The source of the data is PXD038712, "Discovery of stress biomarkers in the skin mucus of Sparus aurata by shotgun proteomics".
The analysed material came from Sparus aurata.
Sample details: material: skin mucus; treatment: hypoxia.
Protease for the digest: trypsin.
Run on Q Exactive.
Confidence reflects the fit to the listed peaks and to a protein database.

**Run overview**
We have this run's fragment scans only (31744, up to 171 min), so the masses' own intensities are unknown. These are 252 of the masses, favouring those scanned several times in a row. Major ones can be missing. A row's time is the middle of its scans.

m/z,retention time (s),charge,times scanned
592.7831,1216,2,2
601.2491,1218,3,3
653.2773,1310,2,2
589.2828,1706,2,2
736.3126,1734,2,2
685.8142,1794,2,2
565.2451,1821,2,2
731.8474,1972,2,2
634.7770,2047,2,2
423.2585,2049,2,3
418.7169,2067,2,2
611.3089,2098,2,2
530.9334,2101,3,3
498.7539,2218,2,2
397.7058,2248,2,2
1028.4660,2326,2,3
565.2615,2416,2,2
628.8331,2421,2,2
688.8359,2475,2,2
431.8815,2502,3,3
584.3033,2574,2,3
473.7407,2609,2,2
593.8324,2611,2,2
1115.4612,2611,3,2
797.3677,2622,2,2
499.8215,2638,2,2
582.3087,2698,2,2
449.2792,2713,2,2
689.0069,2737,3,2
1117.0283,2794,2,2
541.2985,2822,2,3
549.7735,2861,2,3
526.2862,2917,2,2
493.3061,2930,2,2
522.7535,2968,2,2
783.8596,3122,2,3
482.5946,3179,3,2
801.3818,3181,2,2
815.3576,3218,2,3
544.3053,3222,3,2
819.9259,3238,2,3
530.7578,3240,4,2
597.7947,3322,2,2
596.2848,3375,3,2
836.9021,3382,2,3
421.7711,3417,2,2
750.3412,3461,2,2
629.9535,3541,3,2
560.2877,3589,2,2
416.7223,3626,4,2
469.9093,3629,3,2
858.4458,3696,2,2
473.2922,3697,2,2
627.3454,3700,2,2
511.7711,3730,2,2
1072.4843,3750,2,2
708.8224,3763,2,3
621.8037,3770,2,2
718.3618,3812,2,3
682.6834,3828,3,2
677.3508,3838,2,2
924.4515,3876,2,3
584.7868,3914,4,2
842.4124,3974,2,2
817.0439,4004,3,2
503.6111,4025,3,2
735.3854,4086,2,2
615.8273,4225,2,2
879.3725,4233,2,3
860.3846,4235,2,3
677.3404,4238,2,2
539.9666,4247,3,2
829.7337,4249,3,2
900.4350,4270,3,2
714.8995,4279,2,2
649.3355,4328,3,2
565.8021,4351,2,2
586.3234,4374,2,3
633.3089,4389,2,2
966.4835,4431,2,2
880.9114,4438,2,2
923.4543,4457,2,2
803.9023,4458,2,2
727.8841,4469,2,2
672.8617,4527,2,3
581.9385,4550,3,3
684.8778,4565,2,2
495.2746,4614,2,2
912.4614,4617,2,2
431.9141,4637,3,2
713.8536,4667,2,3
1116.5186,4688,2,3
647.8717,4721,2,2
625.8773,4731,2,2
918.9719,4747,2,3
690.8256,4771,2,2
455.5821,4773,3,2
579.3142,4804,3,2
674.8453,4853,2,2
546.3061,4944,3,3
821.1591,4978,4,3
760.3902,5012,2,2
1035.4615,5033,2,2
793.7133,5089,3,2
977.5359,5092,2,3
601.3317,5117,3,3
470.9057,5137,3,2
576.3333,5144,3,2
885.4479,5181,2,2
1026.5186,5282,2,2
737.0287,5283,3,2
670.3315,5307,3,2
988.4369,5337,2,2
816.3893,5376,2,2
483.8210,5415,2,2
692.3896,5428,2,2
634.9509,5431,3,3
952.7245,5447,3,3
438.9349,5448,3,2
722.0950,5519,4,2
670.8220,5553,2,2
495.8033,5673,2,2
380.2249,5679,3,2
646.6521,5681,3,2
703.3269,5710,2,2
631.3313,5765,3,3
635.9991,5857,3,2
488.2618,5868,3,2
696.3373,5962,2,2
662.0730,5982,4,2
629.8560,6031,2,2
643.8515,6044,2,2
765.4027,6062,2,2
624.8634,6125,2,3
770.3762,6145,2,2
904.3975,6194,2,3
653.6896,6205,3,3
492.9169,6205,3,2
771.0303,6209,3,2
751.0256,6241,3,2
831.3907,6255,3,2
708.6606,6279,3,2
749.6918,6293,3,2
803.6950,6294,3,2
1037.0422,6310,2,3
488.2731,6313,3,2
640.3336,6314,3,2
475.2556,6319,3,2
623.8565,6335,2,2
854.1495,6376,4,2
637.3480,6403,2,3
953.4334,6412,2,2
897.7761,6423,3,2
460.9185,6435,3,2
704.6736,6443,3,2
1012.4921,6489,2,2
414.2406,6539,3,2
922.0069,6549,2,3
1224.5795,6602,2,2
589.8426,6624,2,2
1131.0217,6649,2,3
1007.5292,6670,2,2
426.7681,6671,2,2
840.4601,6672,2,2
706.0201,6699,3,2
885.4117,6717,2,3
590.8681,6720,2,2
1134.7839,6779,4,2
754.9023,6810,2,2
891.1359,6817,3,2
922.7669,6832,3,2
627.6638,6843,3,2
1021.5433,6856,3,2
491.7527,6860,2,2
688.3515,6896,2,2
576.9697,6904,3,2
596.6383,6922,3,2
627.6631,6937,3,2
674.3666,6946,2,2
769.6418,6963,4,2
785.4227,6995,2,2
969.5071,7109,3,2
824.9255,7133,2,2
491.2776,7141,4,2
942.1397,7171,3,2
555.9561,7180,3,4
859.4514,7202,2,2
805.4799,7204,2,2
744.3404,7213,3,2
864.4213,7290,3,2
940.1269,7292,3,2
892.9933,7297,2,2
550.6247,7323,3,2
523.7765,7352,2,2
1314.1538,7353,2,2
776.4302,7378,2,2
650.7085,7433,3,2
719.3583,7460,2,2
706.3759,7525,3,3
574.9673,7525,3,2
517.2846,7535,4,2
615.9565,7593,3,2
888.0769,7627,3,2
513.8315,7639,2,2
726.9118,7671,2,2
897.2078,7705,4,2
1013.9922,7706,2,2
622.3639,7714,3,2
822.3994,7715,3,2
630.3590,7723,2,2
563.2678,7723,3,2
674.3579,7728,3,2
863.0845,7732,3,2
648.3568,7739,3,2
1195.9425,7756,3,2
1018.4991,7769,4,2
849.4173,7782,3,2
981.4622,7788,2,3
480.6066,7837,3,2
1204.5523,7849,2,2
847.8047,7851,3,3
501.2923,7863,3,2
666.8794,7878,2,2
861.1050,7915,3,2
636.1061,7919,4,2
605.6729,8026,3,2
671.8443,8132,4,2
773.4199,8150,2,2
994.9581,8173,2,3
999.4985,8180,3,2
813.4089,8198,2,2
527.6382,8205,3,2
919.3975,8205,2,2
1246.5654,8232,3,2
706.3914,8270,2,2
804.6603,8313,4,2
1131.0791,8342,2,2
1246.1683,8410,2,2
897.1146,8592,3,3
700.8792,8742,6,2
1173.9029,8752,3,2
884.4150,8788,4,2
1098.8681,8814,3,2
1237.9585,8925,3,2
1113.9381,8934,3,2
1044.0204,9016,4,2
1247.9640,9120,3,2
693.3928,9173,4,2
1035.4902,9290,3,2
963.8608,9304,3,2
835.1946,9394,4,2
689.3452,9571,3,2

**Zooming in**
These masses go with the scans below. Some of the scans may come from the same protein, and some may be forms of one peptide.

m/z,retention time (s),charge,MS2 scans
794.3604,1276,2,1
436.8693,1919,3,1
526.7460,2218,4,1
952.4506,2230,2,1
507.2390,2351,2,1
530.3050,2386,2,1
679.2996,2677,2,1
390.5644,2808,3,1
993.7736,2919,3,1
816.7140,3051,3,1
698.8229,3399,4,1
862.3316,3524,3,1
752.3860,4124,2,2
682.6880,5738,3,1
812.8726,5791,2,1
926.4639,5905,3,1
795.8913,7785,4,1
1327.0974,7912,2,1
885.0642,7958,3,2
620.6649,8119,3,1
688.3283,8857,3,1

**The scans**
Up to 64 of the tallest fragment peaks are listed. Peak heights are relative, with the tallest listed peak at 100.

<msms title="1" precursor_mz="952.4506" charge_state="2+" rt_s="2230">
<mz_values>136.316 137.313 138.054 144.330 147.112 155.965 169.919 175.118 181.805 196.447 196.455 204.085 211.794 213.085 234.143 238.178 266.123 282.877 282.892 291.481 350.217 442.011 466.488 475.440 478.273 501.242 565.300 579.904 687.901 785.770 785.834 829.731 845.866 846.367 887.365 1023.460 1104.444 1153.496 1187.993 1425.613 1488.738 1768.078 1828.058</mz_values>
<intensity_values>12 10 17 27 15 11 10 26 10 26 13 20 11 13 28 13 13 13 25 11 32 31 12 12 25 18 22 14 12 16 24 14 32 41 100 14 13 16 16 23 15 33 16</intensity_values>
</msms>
Fragment assignments: no ion series assigned
Candidates, best first: not identified

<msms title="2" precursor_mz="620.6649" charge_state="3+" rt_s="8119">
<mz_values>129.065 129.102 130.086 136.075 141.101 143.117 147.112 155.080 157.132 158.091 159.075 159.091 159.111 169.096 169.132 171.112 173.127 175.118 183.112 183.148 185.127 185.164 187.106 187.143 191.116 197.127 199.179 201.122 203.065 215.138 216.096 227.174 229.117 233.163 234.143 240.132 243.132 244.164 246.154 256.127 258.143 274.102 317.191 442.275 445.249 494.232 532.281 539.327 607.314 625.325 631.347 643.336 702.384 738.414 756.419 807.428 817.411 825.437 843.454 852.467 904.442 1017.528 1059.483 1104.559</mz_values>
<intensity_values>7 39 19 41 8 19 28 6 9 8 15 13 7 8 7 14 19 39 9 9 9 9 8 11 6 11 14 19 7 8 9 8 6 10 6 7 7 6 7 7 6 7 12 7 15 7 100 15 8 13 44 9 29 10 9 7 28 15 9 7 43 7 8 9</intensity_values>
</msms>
Fragment assignments:
m/z 175.118: y1 +R
m/z 246.154: y2 +A
m/z 317.191: y3 +A
m/z 445.249: y4 +Q
m/z 532.281: y5 +S
m/z 631.347: y6 +V
m/z 702.384: y7 +A
m/z 817.411: y8 +D
m/z 904.442: y9 +S
m/z 1017.528: y10 +L
m/z 1104.559: y11 +S
m/z 159.075: b2 +TG
m/z 643.336: b8
m/z 756.419: b9 +L
m/z 843.454: b10 +S
m/z 158.091: y1-NH3
m/z 625.325: b8-H2O
m/z 738.414: b9-H2O
m/z 825.437: b10-H2O
m/z 244.164: a3
m/z 143.117: int GL-CO
m/z 159.111: int VS-CO
m/z 169.096: int VS-H2O
m/z 171.112: int GL
m/z 173.127: int SL-CO
m/z 183.112: int SL-H2O
m/z 187.106: int VS
m/z 199.179: int LL-CO
m/z 201.122: int SL
m/z 203.065: int SD
m/z 216.096: int SQ
m/z 227.174: int LL
m/z 240.132: int GSL-H2O
m/z 258.143: int GSL
m/z 274.102: int SDA
Candidates, best first:
1) TGLGGGSLLSLSDAVSQAAR | 0.99
Source protein: BCL2-associated athanogene 6 (BAG6, A0A671W2E7)

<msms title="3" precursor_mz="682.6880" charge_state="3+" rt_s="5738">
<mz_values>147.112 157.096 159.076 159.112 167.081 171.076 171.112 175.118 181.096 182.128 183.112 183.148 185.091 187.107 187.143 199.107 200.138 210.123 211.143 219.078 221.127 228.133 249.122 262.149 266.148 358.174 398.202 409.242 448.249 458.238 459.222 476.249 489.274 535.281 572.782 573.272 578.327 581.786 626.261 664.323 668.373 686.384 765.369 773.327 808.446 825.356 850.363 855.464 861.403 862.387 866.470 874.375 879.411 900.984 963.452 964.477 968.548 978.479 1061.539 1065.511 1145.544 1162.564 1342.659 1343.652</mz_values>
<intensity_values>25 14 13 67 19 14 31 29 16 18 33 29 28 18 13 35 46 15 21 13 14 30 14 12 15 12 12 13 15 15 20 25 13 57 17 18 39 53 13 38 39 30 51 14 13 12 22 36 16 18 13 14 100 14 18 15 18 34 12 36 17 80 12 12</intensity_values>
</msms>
Fragment assignments:
m/z 175.118: y1 +R
m/z 262.149: y2 +S
m/z 448.249: y4 +SV
m/z 535.281: y5 +S
m/z 664.323: y6 +E
m/z 765.369: y7 +T
m/z 879.411: y8 +N
m/z 978.479: y9 +V
m/z 1065.511: y10 +S
m/z 1162.564: y11 +P
m/z 581.786: y11²⁺
m/z 228.133: b2 +QV
m/z 476.249: b4 +FT
m/z 686.384: b6 +PL
m/z 861.403: y8-H2O
m/z 862.387: y8-NH3
m/z 1145.544: y11-NH3
m/z 572.782: y11-H2O²⁺
m/z 573.272: y11-NH3²⁺
m/z 1342.659: y13-H2O
m/z 210.123: b2-H2O
m/z 358.174: b3-NH3
m/z 458.238: b4-H2O
m/z 459.222: b4-NH3
m/z 668.373: b6-H2O
m/z 866.470: b8-H2O
m/z 200.138: a2
m/z 157.096: int PS-CO
m/z 159.112: int SV-CO
m/z 167.081: int PS-H2O
m/z 171.112: int TP-CO
m/z 181.096: int TP-H2O
m/z 183.148: int PL-CO
m/z 185.091: int PS
m/z 187.107: int SV
m/z 199.107: int TP
m/z 211.143: int PL
m/z 221.127: int FT-CO
m/z 249.122: int FT
m/z 398.202: int PSVN
m/z 409.242: int TPLP
m/z 1343.652: y13-H2O 13C
Candidates, best first:
1) QVFTPLPTPSVNTESSVSR | 0.99
Source protein: a variant or close relative of Desmoglein-2-like (LOC115592030, A0A671UXE2)

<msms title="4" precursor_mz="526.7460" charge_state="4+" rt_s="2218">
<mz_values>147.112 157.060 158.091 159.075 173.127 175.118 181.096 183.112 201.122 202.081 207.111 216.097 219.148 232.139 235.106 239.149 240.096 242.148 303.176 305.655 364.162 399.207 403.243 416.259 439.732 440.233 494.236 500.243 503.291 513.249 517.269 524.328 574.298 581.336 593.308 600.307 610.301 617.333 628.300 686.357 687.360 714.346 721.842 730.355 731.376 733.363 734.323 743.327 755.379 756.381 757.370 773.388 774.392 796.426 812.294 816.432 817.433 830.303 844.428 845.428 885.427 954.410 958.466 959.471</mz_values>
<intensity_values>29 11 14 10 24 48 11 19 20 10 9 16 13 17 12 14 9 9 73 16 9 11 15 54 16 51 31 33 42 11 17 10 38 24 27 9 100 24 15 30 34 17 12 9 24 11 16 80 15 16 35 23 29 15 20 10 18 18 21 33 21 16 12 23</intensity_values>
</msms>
Fragment assignments:
m/z 175.118: y1 +R
m/z 399.207: y3 +SH
m/z 513.249: y4 +N
m/z 610.301: y5 +P
m/z 305.655: y5²⁺
m/z 757.370: y6 +F
m/z 885.427: y7 +Q
m/z 500.243: b4
m/z 628.300: b5 +Q
m/z 743.327: b6 +D
m/z 158.091: y1-NH3
m/z 239.149: b2-NH3
m/z 600.307: a5
Candidates, best first:
1) VREDQDFNSQQFPNSHR | 0.99
Source protein: BCL2-associated athanogene 6 (BAG6, A0A671W2E7)

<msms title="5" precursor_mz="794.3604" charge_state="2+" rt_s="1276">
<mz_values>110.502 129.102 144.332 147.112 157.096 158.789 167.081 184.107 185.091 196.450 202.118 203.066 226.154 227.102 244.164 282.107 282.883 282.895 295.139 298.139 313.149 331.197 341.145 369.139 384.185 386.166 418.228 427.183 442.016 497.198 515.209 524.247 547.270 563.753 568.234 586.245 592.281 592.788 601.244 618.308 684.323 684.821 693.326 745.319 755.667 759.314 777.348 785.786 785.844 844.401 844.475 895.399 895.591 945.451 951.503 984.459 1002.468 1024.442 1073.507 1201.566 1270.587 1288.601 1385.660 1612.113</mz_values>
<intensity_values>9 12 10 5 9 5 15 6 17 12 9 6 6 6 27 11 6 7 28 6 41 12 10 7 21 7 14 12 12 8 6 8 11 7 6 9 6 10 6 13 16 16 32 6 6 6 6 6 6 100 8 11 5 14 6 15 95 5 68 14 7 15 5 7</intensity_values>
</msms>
Fragment assignments:
m/z 147.112: y1 +K
m/z 244.164: y2 +P
m/z 331.197: y3 +S
m/z 418.228: y4 +S
m/z 547.270: y5 +E
m/z 618.308: y6 +A
m/z 844.401: y8 +PE
m/z 945.451: y9 +T
m/z 1002.468: y10 +G
m/z 1073.507: y11 +A
m/z 1201.566: y12 +Q
m/z 1288.601: y13 +S
m/z 1385.660: y14 +P
m/z 693.326: y14²⁺
m/z 203.066: b2 +DS
m/z 515.209: b5 +PSQ
m/z 586.245: b6 +A
m/z 129.102: y1-H2O
m/z 226.154: y2-H2O
m/z 984.459: y10-H2O
m/z 592.281: y12-H2O²⁺
m/z 1270.587: y13-H2O
m/z 684.323: y14-H2O²⁺
m/z 684.821: y14-NH3²⁺
m/z 282.107: b3-H2O
m/z 369.139: b4-H2O
m/z 497.198: b5-H2O
m/z 568.234: b6-H2O
m/z 785.844: p-NH3²⁺
m/z 157.096: int SP-CO
m/z 167.081: int SP-H2O
m/z 185.091: int SP
m/z 227.102: int PE
m/z 295.139: int PSQ-H2O
m/z 298.139: int PEA
m/z 313.149: int PSQ
m/z 384.185: int PSQA
m/z 427.183: int PEAE
m/z 601.244: int PEAESS
Candidates, best first:
1) DSPSQAGTPEAESSPK | 0.99
Source protein: PTPRF interacting protein alpha 1 (PPFIA1, A0A671XTI8)

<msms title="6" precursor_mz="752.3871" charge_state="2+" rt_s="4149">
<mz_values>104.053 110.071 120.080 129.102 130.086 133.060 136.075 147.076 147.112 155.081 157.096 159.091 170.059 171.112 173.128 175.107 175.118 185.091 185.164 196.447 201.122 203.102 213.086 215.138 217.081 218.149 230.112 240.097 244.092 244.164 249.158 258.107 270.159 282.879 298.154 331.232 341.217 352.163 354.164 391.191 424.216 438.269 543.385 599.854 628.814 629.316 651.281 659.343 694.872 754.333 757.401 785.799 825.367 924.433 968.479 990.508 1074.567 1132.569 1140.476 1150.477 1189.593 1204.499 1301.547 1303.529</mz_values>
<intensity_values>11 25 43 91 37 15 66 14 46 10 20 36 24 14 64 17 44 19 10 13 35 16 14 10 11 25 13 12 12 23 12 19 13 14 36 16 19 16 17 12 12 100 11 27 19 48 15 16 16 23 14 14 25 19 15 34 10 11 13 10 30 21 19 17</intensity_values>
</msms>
Fragment assignments:
m/z 147.112: y1 +K
m/z 218.149: y2 +A
m/z 331.232: y3 +L
m/z 543.385: y5 +LV
m/z 1074.567: y10
m/z 1189.593: y11 +D
m/z 659.343: y12²⁺ +K
m/z 129.102: y1-H2O
m/z 130.086: y1-NH3
m/z 201.122: y2-NH3
m/z 298.154: b2-NH3
m/z 159.091: Imm-W
Candidates, best first:
1) WKDSEEADLVLAK | 0.99
Source protein: Chromobox homolog 5 (HP1 alpha homolog, Drosophila) (CBX5, A0A671X7B4)

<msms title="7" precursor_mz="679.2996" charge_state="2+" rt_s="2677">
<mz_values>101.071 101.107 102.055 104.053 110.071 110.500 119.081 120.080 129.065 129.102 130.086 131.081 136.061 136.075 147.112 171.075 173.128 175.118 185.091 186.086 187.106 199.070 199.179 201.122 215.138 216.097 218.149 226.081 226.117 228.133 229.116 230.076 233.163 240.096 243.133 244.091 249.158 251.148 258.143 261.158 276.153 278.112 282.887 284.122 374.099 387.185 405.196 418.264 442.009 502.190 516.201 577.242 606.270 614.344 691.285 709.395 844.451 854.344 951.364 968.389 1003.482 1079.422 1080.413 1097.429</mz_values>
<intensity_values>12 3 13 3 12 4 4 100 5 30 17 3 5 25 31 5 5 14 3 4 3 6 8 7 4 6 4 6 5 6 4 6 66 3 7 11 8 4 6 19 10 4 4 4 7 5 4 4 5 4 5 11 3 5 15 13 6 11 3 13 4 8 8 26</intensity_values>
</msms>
Fragment assignments:
m/z 147.112: y1 +K
m/z 276.153: y2 +E
m/z 405.196: y3 +E
m/z 577.242: y5 +GD
m/z 691.285: y6 +N
m/z 854.344: y7 +Y
m/z 968.389: y8 +N
m/z 1097.429: y9 +E
m/z 261.158: b2 +FL
m/z 129.102: y1-H2O
m/z 130.086: y1-NH3
m/z 258.143: y2-H2O
m/z 387.185: y3-H2O
m/z 951.364: y8-NH3
m/z 1079.422: y9-H2O
m/z 1080.413: y9-NH3
m/z 233.163: a2
m/z 215.138: int LE-CO
m/z 216.097: int EN-CO
m/z 226.081: int EN-H2O
m/z 243.133: int LE
m/z 244.091: int EN
m/z 278.112: int NY
m/z 101.107: Imm-K
m/z 102.055: Imm-E
m/z 120.080: Imm-F
m/z 136.075: Imm-Y
Candidates, best first:
1) FLENYNGDEEK | 0.99
Source protein: UPF3B regulator of nonsense mediated mRNA decay (UPF3B, A0A671X3F1)

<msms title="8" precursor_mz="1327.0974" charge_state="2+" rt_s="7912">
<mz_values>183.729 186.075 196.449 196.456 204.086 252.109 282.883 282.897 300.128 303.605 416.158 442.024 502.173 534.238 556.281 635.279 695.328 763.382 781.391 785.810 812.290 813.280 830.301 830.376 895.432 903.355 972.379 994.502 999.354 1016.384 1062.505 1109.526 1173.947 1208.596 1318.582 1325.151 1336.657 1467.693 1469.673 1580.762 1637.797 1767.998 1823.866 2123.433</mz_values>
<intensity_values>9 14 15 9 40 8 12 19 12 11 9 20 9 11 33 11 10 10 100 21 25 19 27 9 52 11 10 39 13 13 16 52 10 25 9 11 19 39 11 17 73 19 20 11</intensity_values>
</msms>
Fragment assignments:
m/z 556.281: y6
m/z 781.391: y8 +PQ
m/z 895.432: y9 +N
m/z 994.502: y10 +V
m/z 1109.526: y11 +D
m/z 1208.596: y12 +V
m/z 1336.657: y13 +Q
m/z 1467.693: y14 +M
m/z 1637.797: y16 +GL
m/z 1823.866: y17 +W
m/z 416.158: b4
m/z 830.301: b9
m/z 1016.384: b10 +W
m/z 763.382: y8-H2O
m/z 812.290: b9-H2O
m/z 813.280: b9-NH3
m/z 999.354: b10-NH3
m/z 1318.582: p-NH3²⁺
m/z 252.109: int GGH
m/z 300.128: int GGNA
m/z 534.238: int PQGGGH
Candidates, best first:
1) DGWGDGGNAWGLMQVDVNPQGGGHTK | 0.90
Source protein: Lysozyme g (lys, B2RFG5)

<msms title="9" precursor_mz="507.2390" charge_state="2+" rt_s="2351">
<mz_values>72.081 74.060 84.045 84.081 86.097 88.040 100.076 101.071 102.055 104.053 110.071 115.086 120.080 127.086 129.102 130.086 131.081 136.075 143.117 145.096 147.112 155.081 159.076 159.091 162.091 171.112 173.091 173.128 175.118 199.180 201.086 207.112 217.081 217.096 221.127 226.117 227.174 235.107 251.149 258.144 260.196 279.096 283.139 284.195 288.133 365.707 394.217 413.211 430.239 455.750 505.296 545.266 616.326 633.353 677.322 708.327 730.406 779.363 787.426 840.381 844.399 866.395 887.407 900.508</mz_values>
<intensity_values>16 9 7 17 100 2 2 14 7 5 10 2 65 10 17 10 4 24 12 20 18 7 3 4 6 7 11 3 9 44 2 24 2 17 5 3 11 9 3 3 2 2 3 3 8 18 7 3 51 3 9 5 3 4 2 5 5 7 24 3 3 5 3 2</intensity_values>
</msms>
Fragment assignments:
m/z 175.118: y1 +R
m/z 430.239: y4 +PSA
m/z 545.266: y5 +D
m/z 708.327: y6 +Y
m/z 779.363: y7 +A
m/z 866.395: y8 +S
m/z 235.107: b2 +FS
m/z 413.211: y4-NH3
m/z 217.096: b2-H2O
m/z 288.133: b3-H2O
m/z 207.112: a2
m/z 88.040: Imm-D
m/z 120.080: Imm-F
m/z 136.075: Imm-Y
Candidates, best first:
1) FSAYDPSAR | 0.99
Source protein: Calpastatin (cast, A0A671U9S1)
Likely co-fragmented peptide: LLGPQGSTIK, 2+, precursor 507.30. Ions: y1 147.112, b2 227.174, y2 260.196, b3 284.195, y5 505.296, y6 633.353, y7 730.406, y8 787.426, y9 900.508

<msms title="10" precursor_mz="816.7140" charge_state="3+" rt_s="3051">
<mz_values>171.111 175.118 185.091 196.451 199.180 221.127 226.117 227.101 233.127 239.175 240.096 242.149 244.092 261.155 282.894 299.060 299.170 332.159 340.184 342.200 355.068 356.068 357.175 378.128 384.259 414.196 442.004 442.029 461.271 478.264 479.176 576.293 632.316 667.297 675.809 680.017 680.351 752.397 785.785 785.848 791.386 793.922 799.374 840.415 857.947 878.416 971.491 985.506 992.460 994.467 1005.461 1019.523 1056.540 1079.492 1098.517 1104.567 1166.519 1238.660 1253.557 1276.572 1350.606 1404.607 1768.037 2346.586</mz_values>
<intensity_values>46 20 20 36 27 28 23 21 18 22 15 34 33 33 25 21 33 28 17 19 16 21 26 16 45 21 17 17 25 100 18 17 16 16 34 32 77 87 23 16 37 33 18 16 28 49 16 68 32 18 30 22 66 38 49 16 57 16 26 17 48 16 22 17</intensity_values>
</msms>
Fragment assignments:
m/z 261.155: y2 +NK
m/z 461.271: y4 +SL
m/z 576.293: y5 +D
m/z 791.386: y7 +SQ
m/z 878.416: y8 +S
m/z 992.460: y9 +N
m/z 1079.492: y10 +S
m/z 1166.519: y11 +S
m/z 1253.557: y12 +S
m/z 1350.606: y13 +P
m/z 675.809: y13²⁺
m/z 171.111: b2 +GL
m/z 242.149: b3 +A
m/z 299.170: b4 +G
m/z 840.415: b9
m/z 1098.517: b12 +GSN
m/z 667.297: y13-NH3²⁺
m/z 357.175: int LQD
m/z 414.196: int GLQD
Candidates, best first:
1) GLAGLQDGQGSNPSSSNSSQDSLNK | 0.99
Source protein: PTPRF interacting protein alpha 1 (PPFIA1, A0A671XTI8)

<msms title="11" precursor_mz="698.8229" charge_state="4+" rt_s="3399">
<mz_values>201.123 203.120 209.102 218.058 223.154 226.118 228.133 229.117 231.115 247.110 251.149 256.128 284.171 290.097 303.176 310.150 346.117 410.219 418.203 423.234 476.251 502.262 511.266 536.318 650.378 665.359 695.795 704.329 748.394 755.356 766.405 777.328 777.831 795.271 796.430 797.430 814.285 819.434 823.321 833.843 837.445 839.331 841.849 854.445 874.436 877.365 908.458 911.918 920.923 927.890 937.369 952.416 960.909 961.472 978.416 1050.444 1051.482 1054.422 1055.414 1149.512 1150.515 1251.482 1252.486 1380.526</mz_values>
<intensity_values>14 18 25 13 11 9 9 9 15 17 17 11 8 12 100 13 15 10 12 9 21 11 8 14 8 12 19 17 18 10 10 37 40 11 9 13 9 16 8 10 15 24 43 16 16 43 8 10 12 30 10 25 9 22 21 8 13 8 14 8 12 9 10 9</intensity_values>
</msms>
Fragment assignments:
m/z 303.176: y2 +QR
m/z 418.203: y3 +D
m/z 695.795: y11²⁺
m/z 777.328: y12²⁺ +Y
m/z 841.849: y13²⁺ +E
m/z 877.365: y14²⁺ +A
m/z 927.890: y15²⁺ +T
m/z 978.416: y16²⁺ +T
m/z 209.102: b2 +AH
m/z 310.150: b3 +T
m/z 423.234: b4 +I
m/z 536.318: b5 +L
m/z 665.359: b6 +E
m/z 766.405: b7 +T
m/z 837.445: b8 +A
m/z 748.394: b7-H2O
m/z 819.434: b8-H2O
m/z 410.219: b8-H2O²⁺
m/z 511.266: b10-H2O²⁺
m/z 777.831: y12²⁺ 13C
Candidates, best first:
1) AHTILETATTAEYNNNTEREDDQR | 0.99
Source protein: BCL2-associated athanogene 6 (BAG6, A0A671W2E7)

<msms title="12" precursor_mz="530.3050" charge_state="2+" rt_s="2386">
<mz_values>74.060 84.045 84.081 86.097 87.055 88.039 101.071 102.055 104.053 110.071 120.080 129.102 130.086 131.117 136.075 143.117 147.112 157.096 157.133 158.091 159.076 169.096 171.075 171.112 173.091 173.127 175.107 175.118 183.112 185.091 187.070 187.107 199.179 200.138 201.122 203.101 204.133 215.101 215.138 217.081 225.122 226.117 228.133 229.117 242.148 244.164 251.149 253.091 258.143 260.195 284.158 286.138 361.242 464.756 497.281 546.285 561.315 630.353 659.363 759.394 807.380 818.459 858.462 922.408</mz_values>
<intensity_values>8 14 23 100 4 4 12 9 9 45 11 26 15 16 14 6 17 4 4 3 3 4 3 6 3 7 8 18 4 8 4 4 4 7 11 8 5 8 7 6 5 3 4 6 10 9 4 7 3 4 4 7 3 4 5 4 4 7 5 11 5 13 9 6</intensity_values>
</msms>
Fragment assignments:
m/z 147.112: y1 +K
m/z 260.195: y2 +L
m/z 361.242: y3 +T
m/z 818.459: y7
m/z 242.148: b2 +LQ
m/z 129.102: y1-H2O
m/z 130.086: y1-NH3
m/z 464.756: y8-H2O²⁺
m/z 225.122: b2-NH3
m/z 74.060: Imm-T
m/z 84.045: Imm-E-H2O
m/z 84.081: Imm-K-NH3
m/z 86.097: Imm-L/I
m/z 101.071: Imm-Q
m/z 102.055: Imm-E
Candidates, best first:
1) LQSEIQTLK | 0.98
Source protein: RAB11 binding and LisH domain, coiled-coil and HEAT repeat containing (RELCH, A0A671VVC9)

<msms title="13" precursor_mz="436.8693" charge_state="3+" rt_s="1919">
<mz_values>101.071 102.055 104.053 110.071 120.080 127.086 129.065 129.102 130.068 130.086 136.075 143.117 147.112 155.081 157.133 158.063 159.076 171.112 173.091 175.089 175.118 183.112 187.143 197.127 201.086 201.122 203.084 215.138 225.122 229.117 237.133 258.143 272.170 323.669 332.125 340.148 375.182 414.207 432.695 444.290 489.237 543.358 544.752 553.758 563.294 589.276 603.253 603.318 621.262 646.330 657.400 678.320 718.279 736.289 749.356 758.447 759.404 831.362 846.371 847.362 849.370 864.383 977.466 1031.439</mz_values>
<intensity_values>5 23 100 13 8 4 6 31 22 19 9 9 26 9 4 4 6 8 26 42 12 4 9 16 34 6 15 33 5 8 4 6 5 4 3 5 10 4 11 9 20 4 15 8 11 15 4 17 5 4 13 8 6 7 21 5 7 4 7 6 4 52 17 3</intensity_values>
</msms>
Fragment assignments:
m/z 147.112: y1 +K
m/z 563.294: y4 +RME
m/z 678.320: y5 +D
m/z 749.356: y6 +A
m/z 375.182: y6²⁺
m/z 864.383: y7 +D
m/z 432.695: y7²⁺
m/z 977.466: y8 +I
m/z 489.237: y8²⁺
m/z 553.758: y9²⁺ +E
m/z 589.276: y10²⁺ +A
m/z 203.084: b2 +MA
m/z 332.125: b3 +E
m/z 129.102: y1-H2O
m/z 130.086: y1-NH3
m/z 258.143: y2-H2O
m/z 130.068: y2-NH3²⁺
m/z 846.371: y7-H2O
m/z 847.362: y7-NH3
m/z 544.752: y9-H2O²⁺
m/z 175.089: a2
m/z 173.091: int AE-CO
m/z 201.086: int AE
m/z 201.122: int ID-CO
m/z 229.117: int ID
m/z 102.055: Imm-E
m/z 104.053: Imm-M
Candidates, best first:
1) MAEIDADRMEK | 0.99
Source protein: a variant or close relative of Lysozyme g (lys, B2RFG5)

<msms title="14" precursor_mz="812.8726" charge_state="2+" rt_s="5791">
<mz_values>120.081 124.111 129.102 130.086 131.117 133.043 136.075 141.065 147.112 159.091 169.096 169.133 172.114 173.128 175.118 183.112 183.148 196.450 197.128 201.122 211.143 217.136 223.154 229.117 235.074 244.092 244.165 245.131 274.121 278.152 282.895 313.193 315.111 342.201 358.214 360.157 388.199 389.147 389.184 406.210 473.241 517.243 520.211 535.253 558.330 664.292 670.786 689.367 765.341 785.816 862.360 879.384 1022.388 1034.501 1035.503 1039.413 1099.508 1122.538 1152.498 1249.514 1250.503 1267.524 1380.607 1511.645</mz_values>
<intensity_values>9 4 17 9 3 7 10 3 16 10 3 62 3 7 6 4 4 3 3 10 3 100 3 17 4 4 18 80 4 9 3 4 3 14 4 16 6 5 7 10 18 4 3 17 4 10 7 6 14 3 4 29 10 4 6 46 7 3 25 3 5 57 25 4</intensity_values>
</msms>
Fragment assignments:
m/z 147.112: y1 +K
m/z 278.152: y2 +M
m/z 406.210: y3 +Q
m/z 535.253: y4 +E
m/z 664.292: y5 +E
m/z 765.341: y6 +T
m/z 879.384: y7 +N
m/z 1039.413: y8 +C[Carbamidomethyl]
m/z 520.211: y8²⁺
m/z 1152.498: y9 +L
m/z 1267.524: y10 +D
m/z 1380.607: y11 +I
m/z 1511.645: y12 +M
m/z 245.131: b2 +LM
m/z 358.214: b3 +I
m/z 473.241: b4 +D
m/z 129.102: y1-H2O
m/z 130.086: y1-NH3
m/z 388.199: y3-H2O
m/z 389.184: y3-NH3
m/z 517.243: y4-H2O
m/z 862.360: y7-NH3
m/z 1022.388: y8-NH3
m/z 1249.514: y10-H2O
m/z 1250.503: y10-NH3
m/z 217.136: a2
m/z 201.122: int ID-CO
m/z 229.117: int ID
m/z 274.121: int LC[Carbamidomethyl]
m/z 342.201: int IDL
m/z 360.157: int MID
m/z 389.147: int DLC[Carbamidomethyl]
m/z 133.043: Imm-C(cam)
Candidates, best first:
1) LMIDLC[Carbamidomethyl]NTEEQMK | 0.99
Source protein: Ubiquitin-like domain-containing protein (A0A671UXE1)

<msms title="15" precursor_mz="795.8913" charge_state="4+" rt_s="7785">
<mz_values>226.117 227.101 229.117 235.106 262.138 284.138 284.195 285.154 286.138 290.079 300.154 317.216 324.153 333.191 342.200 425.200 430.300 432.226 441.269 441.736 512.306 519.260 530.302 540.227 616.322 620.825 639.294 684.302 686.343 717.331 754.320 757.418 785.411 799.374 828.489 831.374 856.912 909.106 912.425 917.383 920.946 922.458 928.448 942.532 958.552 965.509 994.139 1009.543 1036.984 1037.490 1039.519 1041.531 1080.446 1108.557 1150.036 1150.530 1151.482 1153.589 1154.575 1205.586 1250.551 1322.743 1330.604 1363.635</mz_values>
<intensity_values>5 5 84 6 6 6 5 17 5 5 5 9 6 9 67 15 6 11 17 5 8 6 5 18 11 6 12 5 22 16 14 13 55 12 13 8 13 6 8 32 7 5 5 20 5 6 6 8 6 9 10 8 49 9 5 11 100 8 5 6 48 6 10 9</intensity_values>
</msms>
Fragment assignments:
m/z 333.191: y2 +WK
m/z 616.322: y4 +PW
m/z 620.825: y9²⁺
m/z 856.912: y13²⁺
m/z 920.946: y14²⁺ +Q
m/z 1036.984: y16²⁺ +TM
m/z 1150.036: y18²⁺ +PE
m/z 799.374: y19³⁺ +P
m/z 994.139: y24³⁺
m/z 686.343: b6
m/z 785.411: b7 +V
m/z 441.736: b8²⁺ +P
m/z 1108.557: b10 +PE
m/z 300.154: y4-NH3²⁺
m/z 912.425: y14-NH3²⁺
m/z 757.418: a7
m/z 1037.490: y16²⁺ 13C
m/z 1150.530: y18²⁺ 13C
Candidates, best first:
1) TVVDRDVPPETMQIDEDERPELPWWK | 0.90
Source protein: Importin 7 (IPO7, A0A671WA35)

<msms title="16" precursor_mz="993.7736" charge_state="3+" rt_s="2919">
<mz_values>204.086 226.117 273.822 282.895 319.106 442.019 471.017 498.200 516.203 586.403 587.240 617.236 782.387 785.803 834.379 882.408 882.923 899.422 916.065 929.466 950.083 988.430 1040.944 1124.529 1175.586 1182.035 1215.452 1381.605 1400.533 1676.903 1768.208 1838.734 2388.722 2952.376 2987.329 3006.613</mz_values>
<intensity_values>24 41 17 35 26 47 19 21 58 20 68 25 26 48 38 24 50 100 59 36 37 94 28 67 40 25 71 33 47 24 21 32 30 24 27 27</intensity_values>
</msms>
Fragment assignments:
m/z 617.236: y5
m/z 1215.452: y11
m/z 1400.533: y14 +GGA
m/z 1040.944: y21²⁺
m/z 516.203: b4
m/z 587.240: b5 +A
m/z 899.422: b8 +PSK
m/z 1124.529: b10 +PQ
m/z 882.923: b18²⁺
m/z 1182.035: b24²⁺
m/z 1838.734: y19-NH3
m/z 226.117: int PQ
Candidates, best first:
1) RDEDAPSKPQPSASLGGAPEAADDHMDTN | 0.90
Source protein: Ubiquitin carboxyl-terminal hydrolase 4 (usp4, A0A671VQB3)

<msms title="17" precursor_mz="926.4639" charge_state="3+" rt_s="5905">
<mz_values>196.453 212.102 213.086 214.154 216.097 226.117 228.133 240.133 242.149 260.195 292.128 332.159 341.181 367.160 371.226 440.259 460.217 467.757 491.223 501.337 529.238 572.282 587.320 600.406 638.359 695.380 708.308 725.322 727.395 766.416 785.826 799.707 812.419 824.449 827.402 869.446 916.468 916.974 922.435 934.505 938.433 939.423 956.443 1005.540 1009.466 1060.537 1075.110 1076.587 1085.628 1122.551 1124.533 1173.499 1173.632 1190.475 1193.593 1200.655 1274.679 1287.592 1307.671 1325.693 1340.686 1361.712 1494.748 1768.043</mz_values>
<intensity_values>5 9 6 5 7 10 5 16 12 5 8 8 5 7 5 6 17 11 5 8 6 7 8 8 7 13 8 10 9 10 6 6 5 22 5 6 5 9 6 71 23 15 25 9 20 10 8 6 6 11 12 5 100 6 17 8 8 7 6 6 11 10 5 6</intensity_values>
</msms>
Fragment assignments:
m/z 440.259: y4
m/z 638.359: y6 +PT
m/z 695.380: y7 +G
m/z 766.416: y8 +A
m/z 934.505: y10 +PA
m/z 467.757: y10²⁺
m/z 1005.540: y11 +A
m/z 1076.587: y12 +A
m/z 1173.632: y13 +P
m/z 587.320: y13²⁺
m/z 1274.679: y14 +T
m/z 1361.712: y15 +S
m/z 956.443: b9
m/z 1124.533: b11 +PA
m/z 1287.592: b12 +Y
m/z 367.160: b4-H2O
m/z 725.322: b7-H2O
m/z 938.433: b9-H2O
m/z 939.423: b9-NH3
m/z 212.102: int PN
m/z 216.097: int QS
m/z 226.117: int AGP
m/z 240.133: int PAA
m/z 292.128: int YQ
m/z 332.159: int PAY
m/z 341.181: int TPAA
m/z 460.217: int PAYQ
m/z 572.282: int PNFNV
Candidates, best first:
1) EPSAPNFNVPAYQSTPAAPAAGPTPAPR picked at isotope +1 | 0.90
Source protein: Programmed cell death 6-interacting protein (pdcd6ip, A0A671U1Q6)

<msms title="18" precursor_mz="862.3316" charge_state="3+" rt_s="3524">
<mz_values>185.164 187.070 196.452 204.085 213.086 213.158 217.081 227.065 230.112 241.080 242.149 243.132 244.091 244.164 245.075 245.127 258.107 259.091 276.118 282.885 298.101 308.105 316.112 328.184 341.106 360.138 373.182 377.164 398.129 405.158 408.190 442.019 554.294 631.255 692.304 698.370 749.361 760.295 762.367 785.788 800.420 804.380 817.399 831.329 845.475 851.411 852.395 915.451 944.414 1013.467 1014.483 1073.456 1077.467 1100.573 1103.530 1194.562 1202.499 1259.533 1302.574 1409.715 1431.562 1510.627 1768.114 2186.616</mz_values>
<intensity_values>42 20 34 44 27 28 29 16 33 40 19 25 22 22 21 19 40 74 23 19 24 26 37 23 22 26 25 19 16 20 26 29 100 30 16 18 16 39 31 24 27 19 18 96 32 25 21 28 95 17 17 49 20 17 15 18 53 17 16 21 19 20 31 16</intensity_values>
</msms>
Fragment assignments:
m/z 276.118: y2 +QE
m/z 377.164: y3 +T
m/z 631.255: b5
m/z 760.295: b6 +E
m/z 831.329: b7 +A
m/z 944.414: b8 +L
m/z 1073.456: b9 +E
m/z 1202.499: b10 +E
m/z 1431.562: b13 +GGD
m/z 258.107: y2-H2O
m/z 259.091: y2-NH3
m/z 360.138: y3-NH3
m/z 244.091: int EGG
m/z 298.101: int DEA-H2O
m/z 316.112: int DEA
Candidates, best first:
1) KEEEDEALEEGGDGEDESMETQE | 0.90
Source protein: Interleukin enhancer binding factor 2 (ILF2, A0A671WIW4)

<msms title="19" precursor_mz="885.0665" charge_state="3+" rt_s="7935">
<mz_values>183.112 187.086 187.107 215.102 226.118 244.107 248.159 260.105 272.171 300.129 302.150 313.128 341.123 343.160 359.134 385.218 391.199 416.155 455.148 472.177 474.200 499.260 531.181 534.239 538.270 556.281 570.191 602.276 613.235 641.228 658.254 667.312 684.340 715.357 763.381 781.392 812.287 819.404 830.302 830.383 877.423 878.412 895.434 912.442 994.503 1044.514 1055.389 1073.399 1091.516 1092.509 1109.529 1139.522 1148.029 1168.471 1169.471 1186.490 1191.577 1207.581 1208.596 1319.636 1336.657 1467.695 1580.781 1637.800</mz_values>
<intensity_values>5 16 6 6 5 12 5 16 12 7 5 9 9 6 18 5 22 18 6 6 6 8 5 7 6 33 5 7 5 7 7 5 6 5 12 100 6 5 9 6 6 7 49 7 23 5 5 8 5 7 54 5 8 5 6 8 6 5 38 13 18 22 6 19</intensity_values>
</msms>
Same neutral mass as scan 8, at another charge and at about the same time. The peaks in common include that scan's y8, y9, y10, y11, y12, y13, y14 and y16.
Fragment assignments:
m/z 248.159: y2 +TK
m/z 385.218: y3 +H
m/z 499.260: y5 +GG
m/z 556.281: y6 +G
m/z 684.340: y7 +Q
m/z 781.392: y8 +P
m/z 391.199: y8²⁺
m/z 895.434: y9 +N
m/z 994.503: y10 +V
m/z 1109.529: y11 +D
m/z 1208.596: y12 +V
m/z 1336.657: y13 +Q
m/z 1467.695: y14 +M
m/z 1580.781: y15 +L
m/z 1637.800: y16 +G
m/z 819.404: y16²⁺
m/z 912.442: y17²⁺ +W
m/z 1148.029: y23²⁺
m/z 359.134: b3 +DGW
m/z 416.155: b4 +G
m/z 531.181: b5 +D
m/z 830.302: b9
m/z 1073.399: b11 +WG
m/z 1186.490: b12 +L
m/z 538.270: y6-H2O
m/z 667.312: y7-NH3
m/z 763.381: y8-H2O
m/z 877.423: y9-H2O
m/z 878.412: y9-NH3
m/z 1091.516: y11-H2O
m/z 1092.509: y11-NH3
m/z 1191.577: y12-NH3
m/z 1319.636: y13-NH3
m/z 1139.522: y23-NH3²⁺
m/z 341.123: b3-H2O
m/z 570.191: b6-H2O
m/z 812.287: b9-H2O
m/z 1055.389: b11-H2O
m/z 1168.471: b12-H2O
m/z 187.107: int VD-CO
m/z 215.102: int VD
m/z 226.118: int PQ
m/z 244.107: int GW
m/z 260.105: int MQ
m/z 300.129: int GGNA
m/z 302.150: int GLM
m/z 343.160: int QVD
m/z 474.200: int MQVD
m/z 534.239: int PQGGGH
m/z 1169.471: b12-H2O 13C
Candidates, best first:
1) DGWGDGGNAWGLMQVDVNPQGGGHTK | 0.99
Source protein: Lysozyme g (lys, B2RFG5)

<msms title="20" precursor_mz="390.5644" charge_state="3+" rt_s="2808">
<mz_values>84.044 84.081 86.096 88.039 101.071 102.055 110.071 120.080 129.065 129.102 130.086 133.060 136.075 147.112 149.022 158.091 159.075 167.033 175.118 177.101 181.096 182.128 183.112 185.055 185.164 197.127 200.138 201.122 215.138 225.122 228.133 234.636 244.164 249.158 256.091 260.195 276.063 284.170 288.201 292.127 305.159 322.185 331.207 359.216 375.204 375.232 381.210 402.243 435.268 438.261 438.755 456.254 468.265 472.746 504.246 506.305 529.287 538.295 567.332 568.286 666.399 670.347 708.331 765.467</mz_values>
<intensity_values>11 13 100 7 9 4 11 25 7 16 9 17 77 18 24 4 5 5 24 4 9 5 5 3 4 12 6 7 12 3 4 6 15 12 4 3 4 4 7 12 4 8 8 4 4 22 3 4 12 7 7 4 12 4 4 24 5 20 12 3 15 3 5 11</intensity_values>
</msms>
Fragment assignments:
m/z 175.118: y1 +R
m/z 331.207: y3 +GV
m/z 468.265: y4 +H
m/z 234.636: y4²⁺
m/z 567.332: y5 +V
m/z 284.170: y5²⁺
m/z 666.399: y6 +V
m/z 765.467: y7 +V
m/z 158.091: y1-NH3
m/z 438.755: y8-NH3²⁺
m/z 249.158: a2
m/z 200.138: int QV-CO
m/z 228.133: int QV
m/z 292.127: int YQ
m/z 435.268: int VVVH
m/z 84.044: Imm-Q-NH3
m/z 86.096: Imm-L/I
m/z 101.071: Imm-Q
m/z 110.071: Imm-H
m/z 136.075: Imm-Y
Candidates, best first:
1) IYQVVVHGVR | 0.99
Source protein: Ubiquitin-like domain-containing protein (A0A671UXE1)

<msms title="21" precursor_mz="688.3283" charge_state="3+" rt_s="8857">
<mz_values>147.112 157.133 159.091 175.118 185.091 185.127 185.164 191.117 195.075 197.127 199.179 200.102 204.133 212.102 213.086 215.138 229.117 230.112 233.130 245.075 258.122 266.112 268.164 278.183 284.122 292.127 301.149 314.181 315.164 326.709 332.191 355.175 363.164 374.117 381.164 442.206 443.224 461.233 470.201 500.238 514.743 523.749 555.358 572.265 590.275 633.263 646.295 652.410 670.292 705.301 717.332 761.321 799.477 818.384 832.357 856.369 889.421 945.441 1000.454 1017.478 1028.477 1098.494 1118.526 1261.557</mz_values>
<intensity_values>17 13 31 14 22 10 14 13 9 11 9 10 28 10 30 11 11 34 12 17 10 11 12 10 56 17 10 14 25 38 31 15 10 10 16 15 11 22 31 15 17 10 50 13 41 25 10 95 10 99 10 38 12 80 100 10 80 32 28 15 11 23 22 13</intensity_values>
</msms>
Fragment assignments:
m/z 147.112: y1 +K
m/z 204.133: y2 +G
m/z 332.191: y3 +Q
m/z 461.233: y4 +E
m/z 590.275: y5 +E
m/z 705.301: y6 +D
m/z 818.384: y7 +L
m/z 889.421: y8 +A
m/z 1017.478: y9 +Q
m/z 1118.526: y10 +T
m/z 213.086: b2 +DP
m/z 284.122: b3 +A
m/z 470.201: b4 +W
m/z 633.263: b5 +Y
m/z 761.321: b6 +Q
m/z 832.357: b7 +A
m/z 945.441: b8 +L
m/z 314.181: y3-H2O
m/z 315.164: y3-NH3
m/z 443.224: y4-H2O
m/z 572.265: y5-H2O
m/z 1000.454: y9-NH3
m/z 500.238: y9-H2O²⁺
m/z 195.075: b2-H2O
m/z 266.112: b3-H2O
m/z 1028.477: b9-H2O
m/z 185.091: a2
m/z 442.206: a4
m/z 157.133: int AL-CO
m/z 185.127: int AL
m/z 197.127: int LT-H2O
m/z 200.102: int QA
m/z 212.102: int TQ-H2O
m/z 215.138: int LT
m/z 229.117: int LD
m/z 230.112: int TQ
m/z 245.075: int DE
m/z 258.122: int AW
m/z 292.127: int YQ
m/z 301.149: int TQA
m/z 355.175: int PAW
m/z 363.164: int YQA
m/z 374.117: int DEE
m/z 646.295: int PAWYQ
m/z 717.332: int PAWYQA
m/z 159.091: Imm-W
Candidates, best first:
1) DPAWYQALTQALDEEQGK | 0.99
Source protein: Importin 7 (IPO7, A0A671WA35)

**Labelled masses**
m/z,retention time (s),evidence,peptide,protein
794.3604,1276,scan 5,DSPSQAGTPEAESSPK,PPFIA1
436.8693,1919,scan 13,MAEIDADRMEK,a variant or close relative of lys
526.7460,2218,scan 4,VREDQDFNSQQFPNSHR,BAG6
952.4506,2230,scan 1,unlabelled,-
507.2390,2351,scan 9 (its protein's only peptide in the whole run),FSAYDPSAR,cast (rests on one peptide)
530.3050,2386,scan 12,LQSEIQTLK,RELCH
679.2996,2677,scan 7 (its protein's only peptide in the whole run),FLENYNGDEEK,UPF3B (rests on one peptide)
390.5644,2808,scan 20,IYQVVVHGVR,Ubiquitin-like domain-containing protein (A0A671UXE1)
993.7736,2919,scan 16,RDEDAPSKPQPSASLGGAPEAADDHMDTN,usp4
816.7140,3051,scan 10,GLAGLQDGQGSNPSSSNSSQDSLNK,PPFIA1
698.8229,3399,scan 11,AHTILETATTAEYNNNTEREDDQR,BAG6
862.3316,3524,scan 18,KEEEDEALEEGGDGEDESMETQE,ILF2
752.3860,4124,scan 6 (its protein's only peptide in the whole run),WKDSEEADLVLAK,CBX5 (rests on one peptide)
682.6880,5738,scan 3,QVFTPLPTPSVNTESSVSR,a variant or close relative of Desmoglein-2-like (A0A671UXE2)
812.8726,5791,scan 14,LMIDLC[Carbamidomethyl]NTEEQMK,Ubiquitin-like domain-containing protein (A0A671UXE1)
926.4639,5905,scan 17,EPSAPNFNVPAYQSTPAAPAAGPTPAPR picked at isotope +1,pdcd6ip
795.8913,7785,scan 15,TVVDRDVPPETMQIDEDERPELPWWK,IPO7
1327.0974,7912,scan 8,DGWGDGGNAWGLMQVDVNPQGGGHTK,lys
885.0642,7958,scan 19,DGWGDGGNAWGLMQVDVNPQGGGHTK,lys
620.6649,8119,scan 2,TGLGGGSLLSLSDAVSQAAR,BAG6
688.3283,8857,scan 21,DPAWYQALTQALDEEQGK,IPO7

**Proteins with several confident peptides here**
- Scans 2, 4 and 11: 3 peptides of BCL2-associated athanogene 6 (BAG6, A0A671W2E7). These scans cover residues 304-327, 1146-1165 and 1203-1219 of its 1225 residues.
- Scans 5 and 10: 2 peptides of PTPRF interacting protein alpha 1 (PPFIA1, A0A671XTI8). These scans cover residues 397-421 and 450-465 of its 827 residues.
- Scans 8, 13 and 19: 2 peptides of Lysozyme g (lys, B2RFG5) or of its close relatives.
- Scans 14 and 20: 2 peptides of Ubiquitin-like domain-containing protein (A0A671UXE1). These scans cover residues 53-62 and 66-78 of its 141 residues.
- Scans 15 and 21: 2 peptides of Importin 7 (IPO7, A0A671WA35). These scans cover residues 234-259 and 974-991 of its 1051 residues.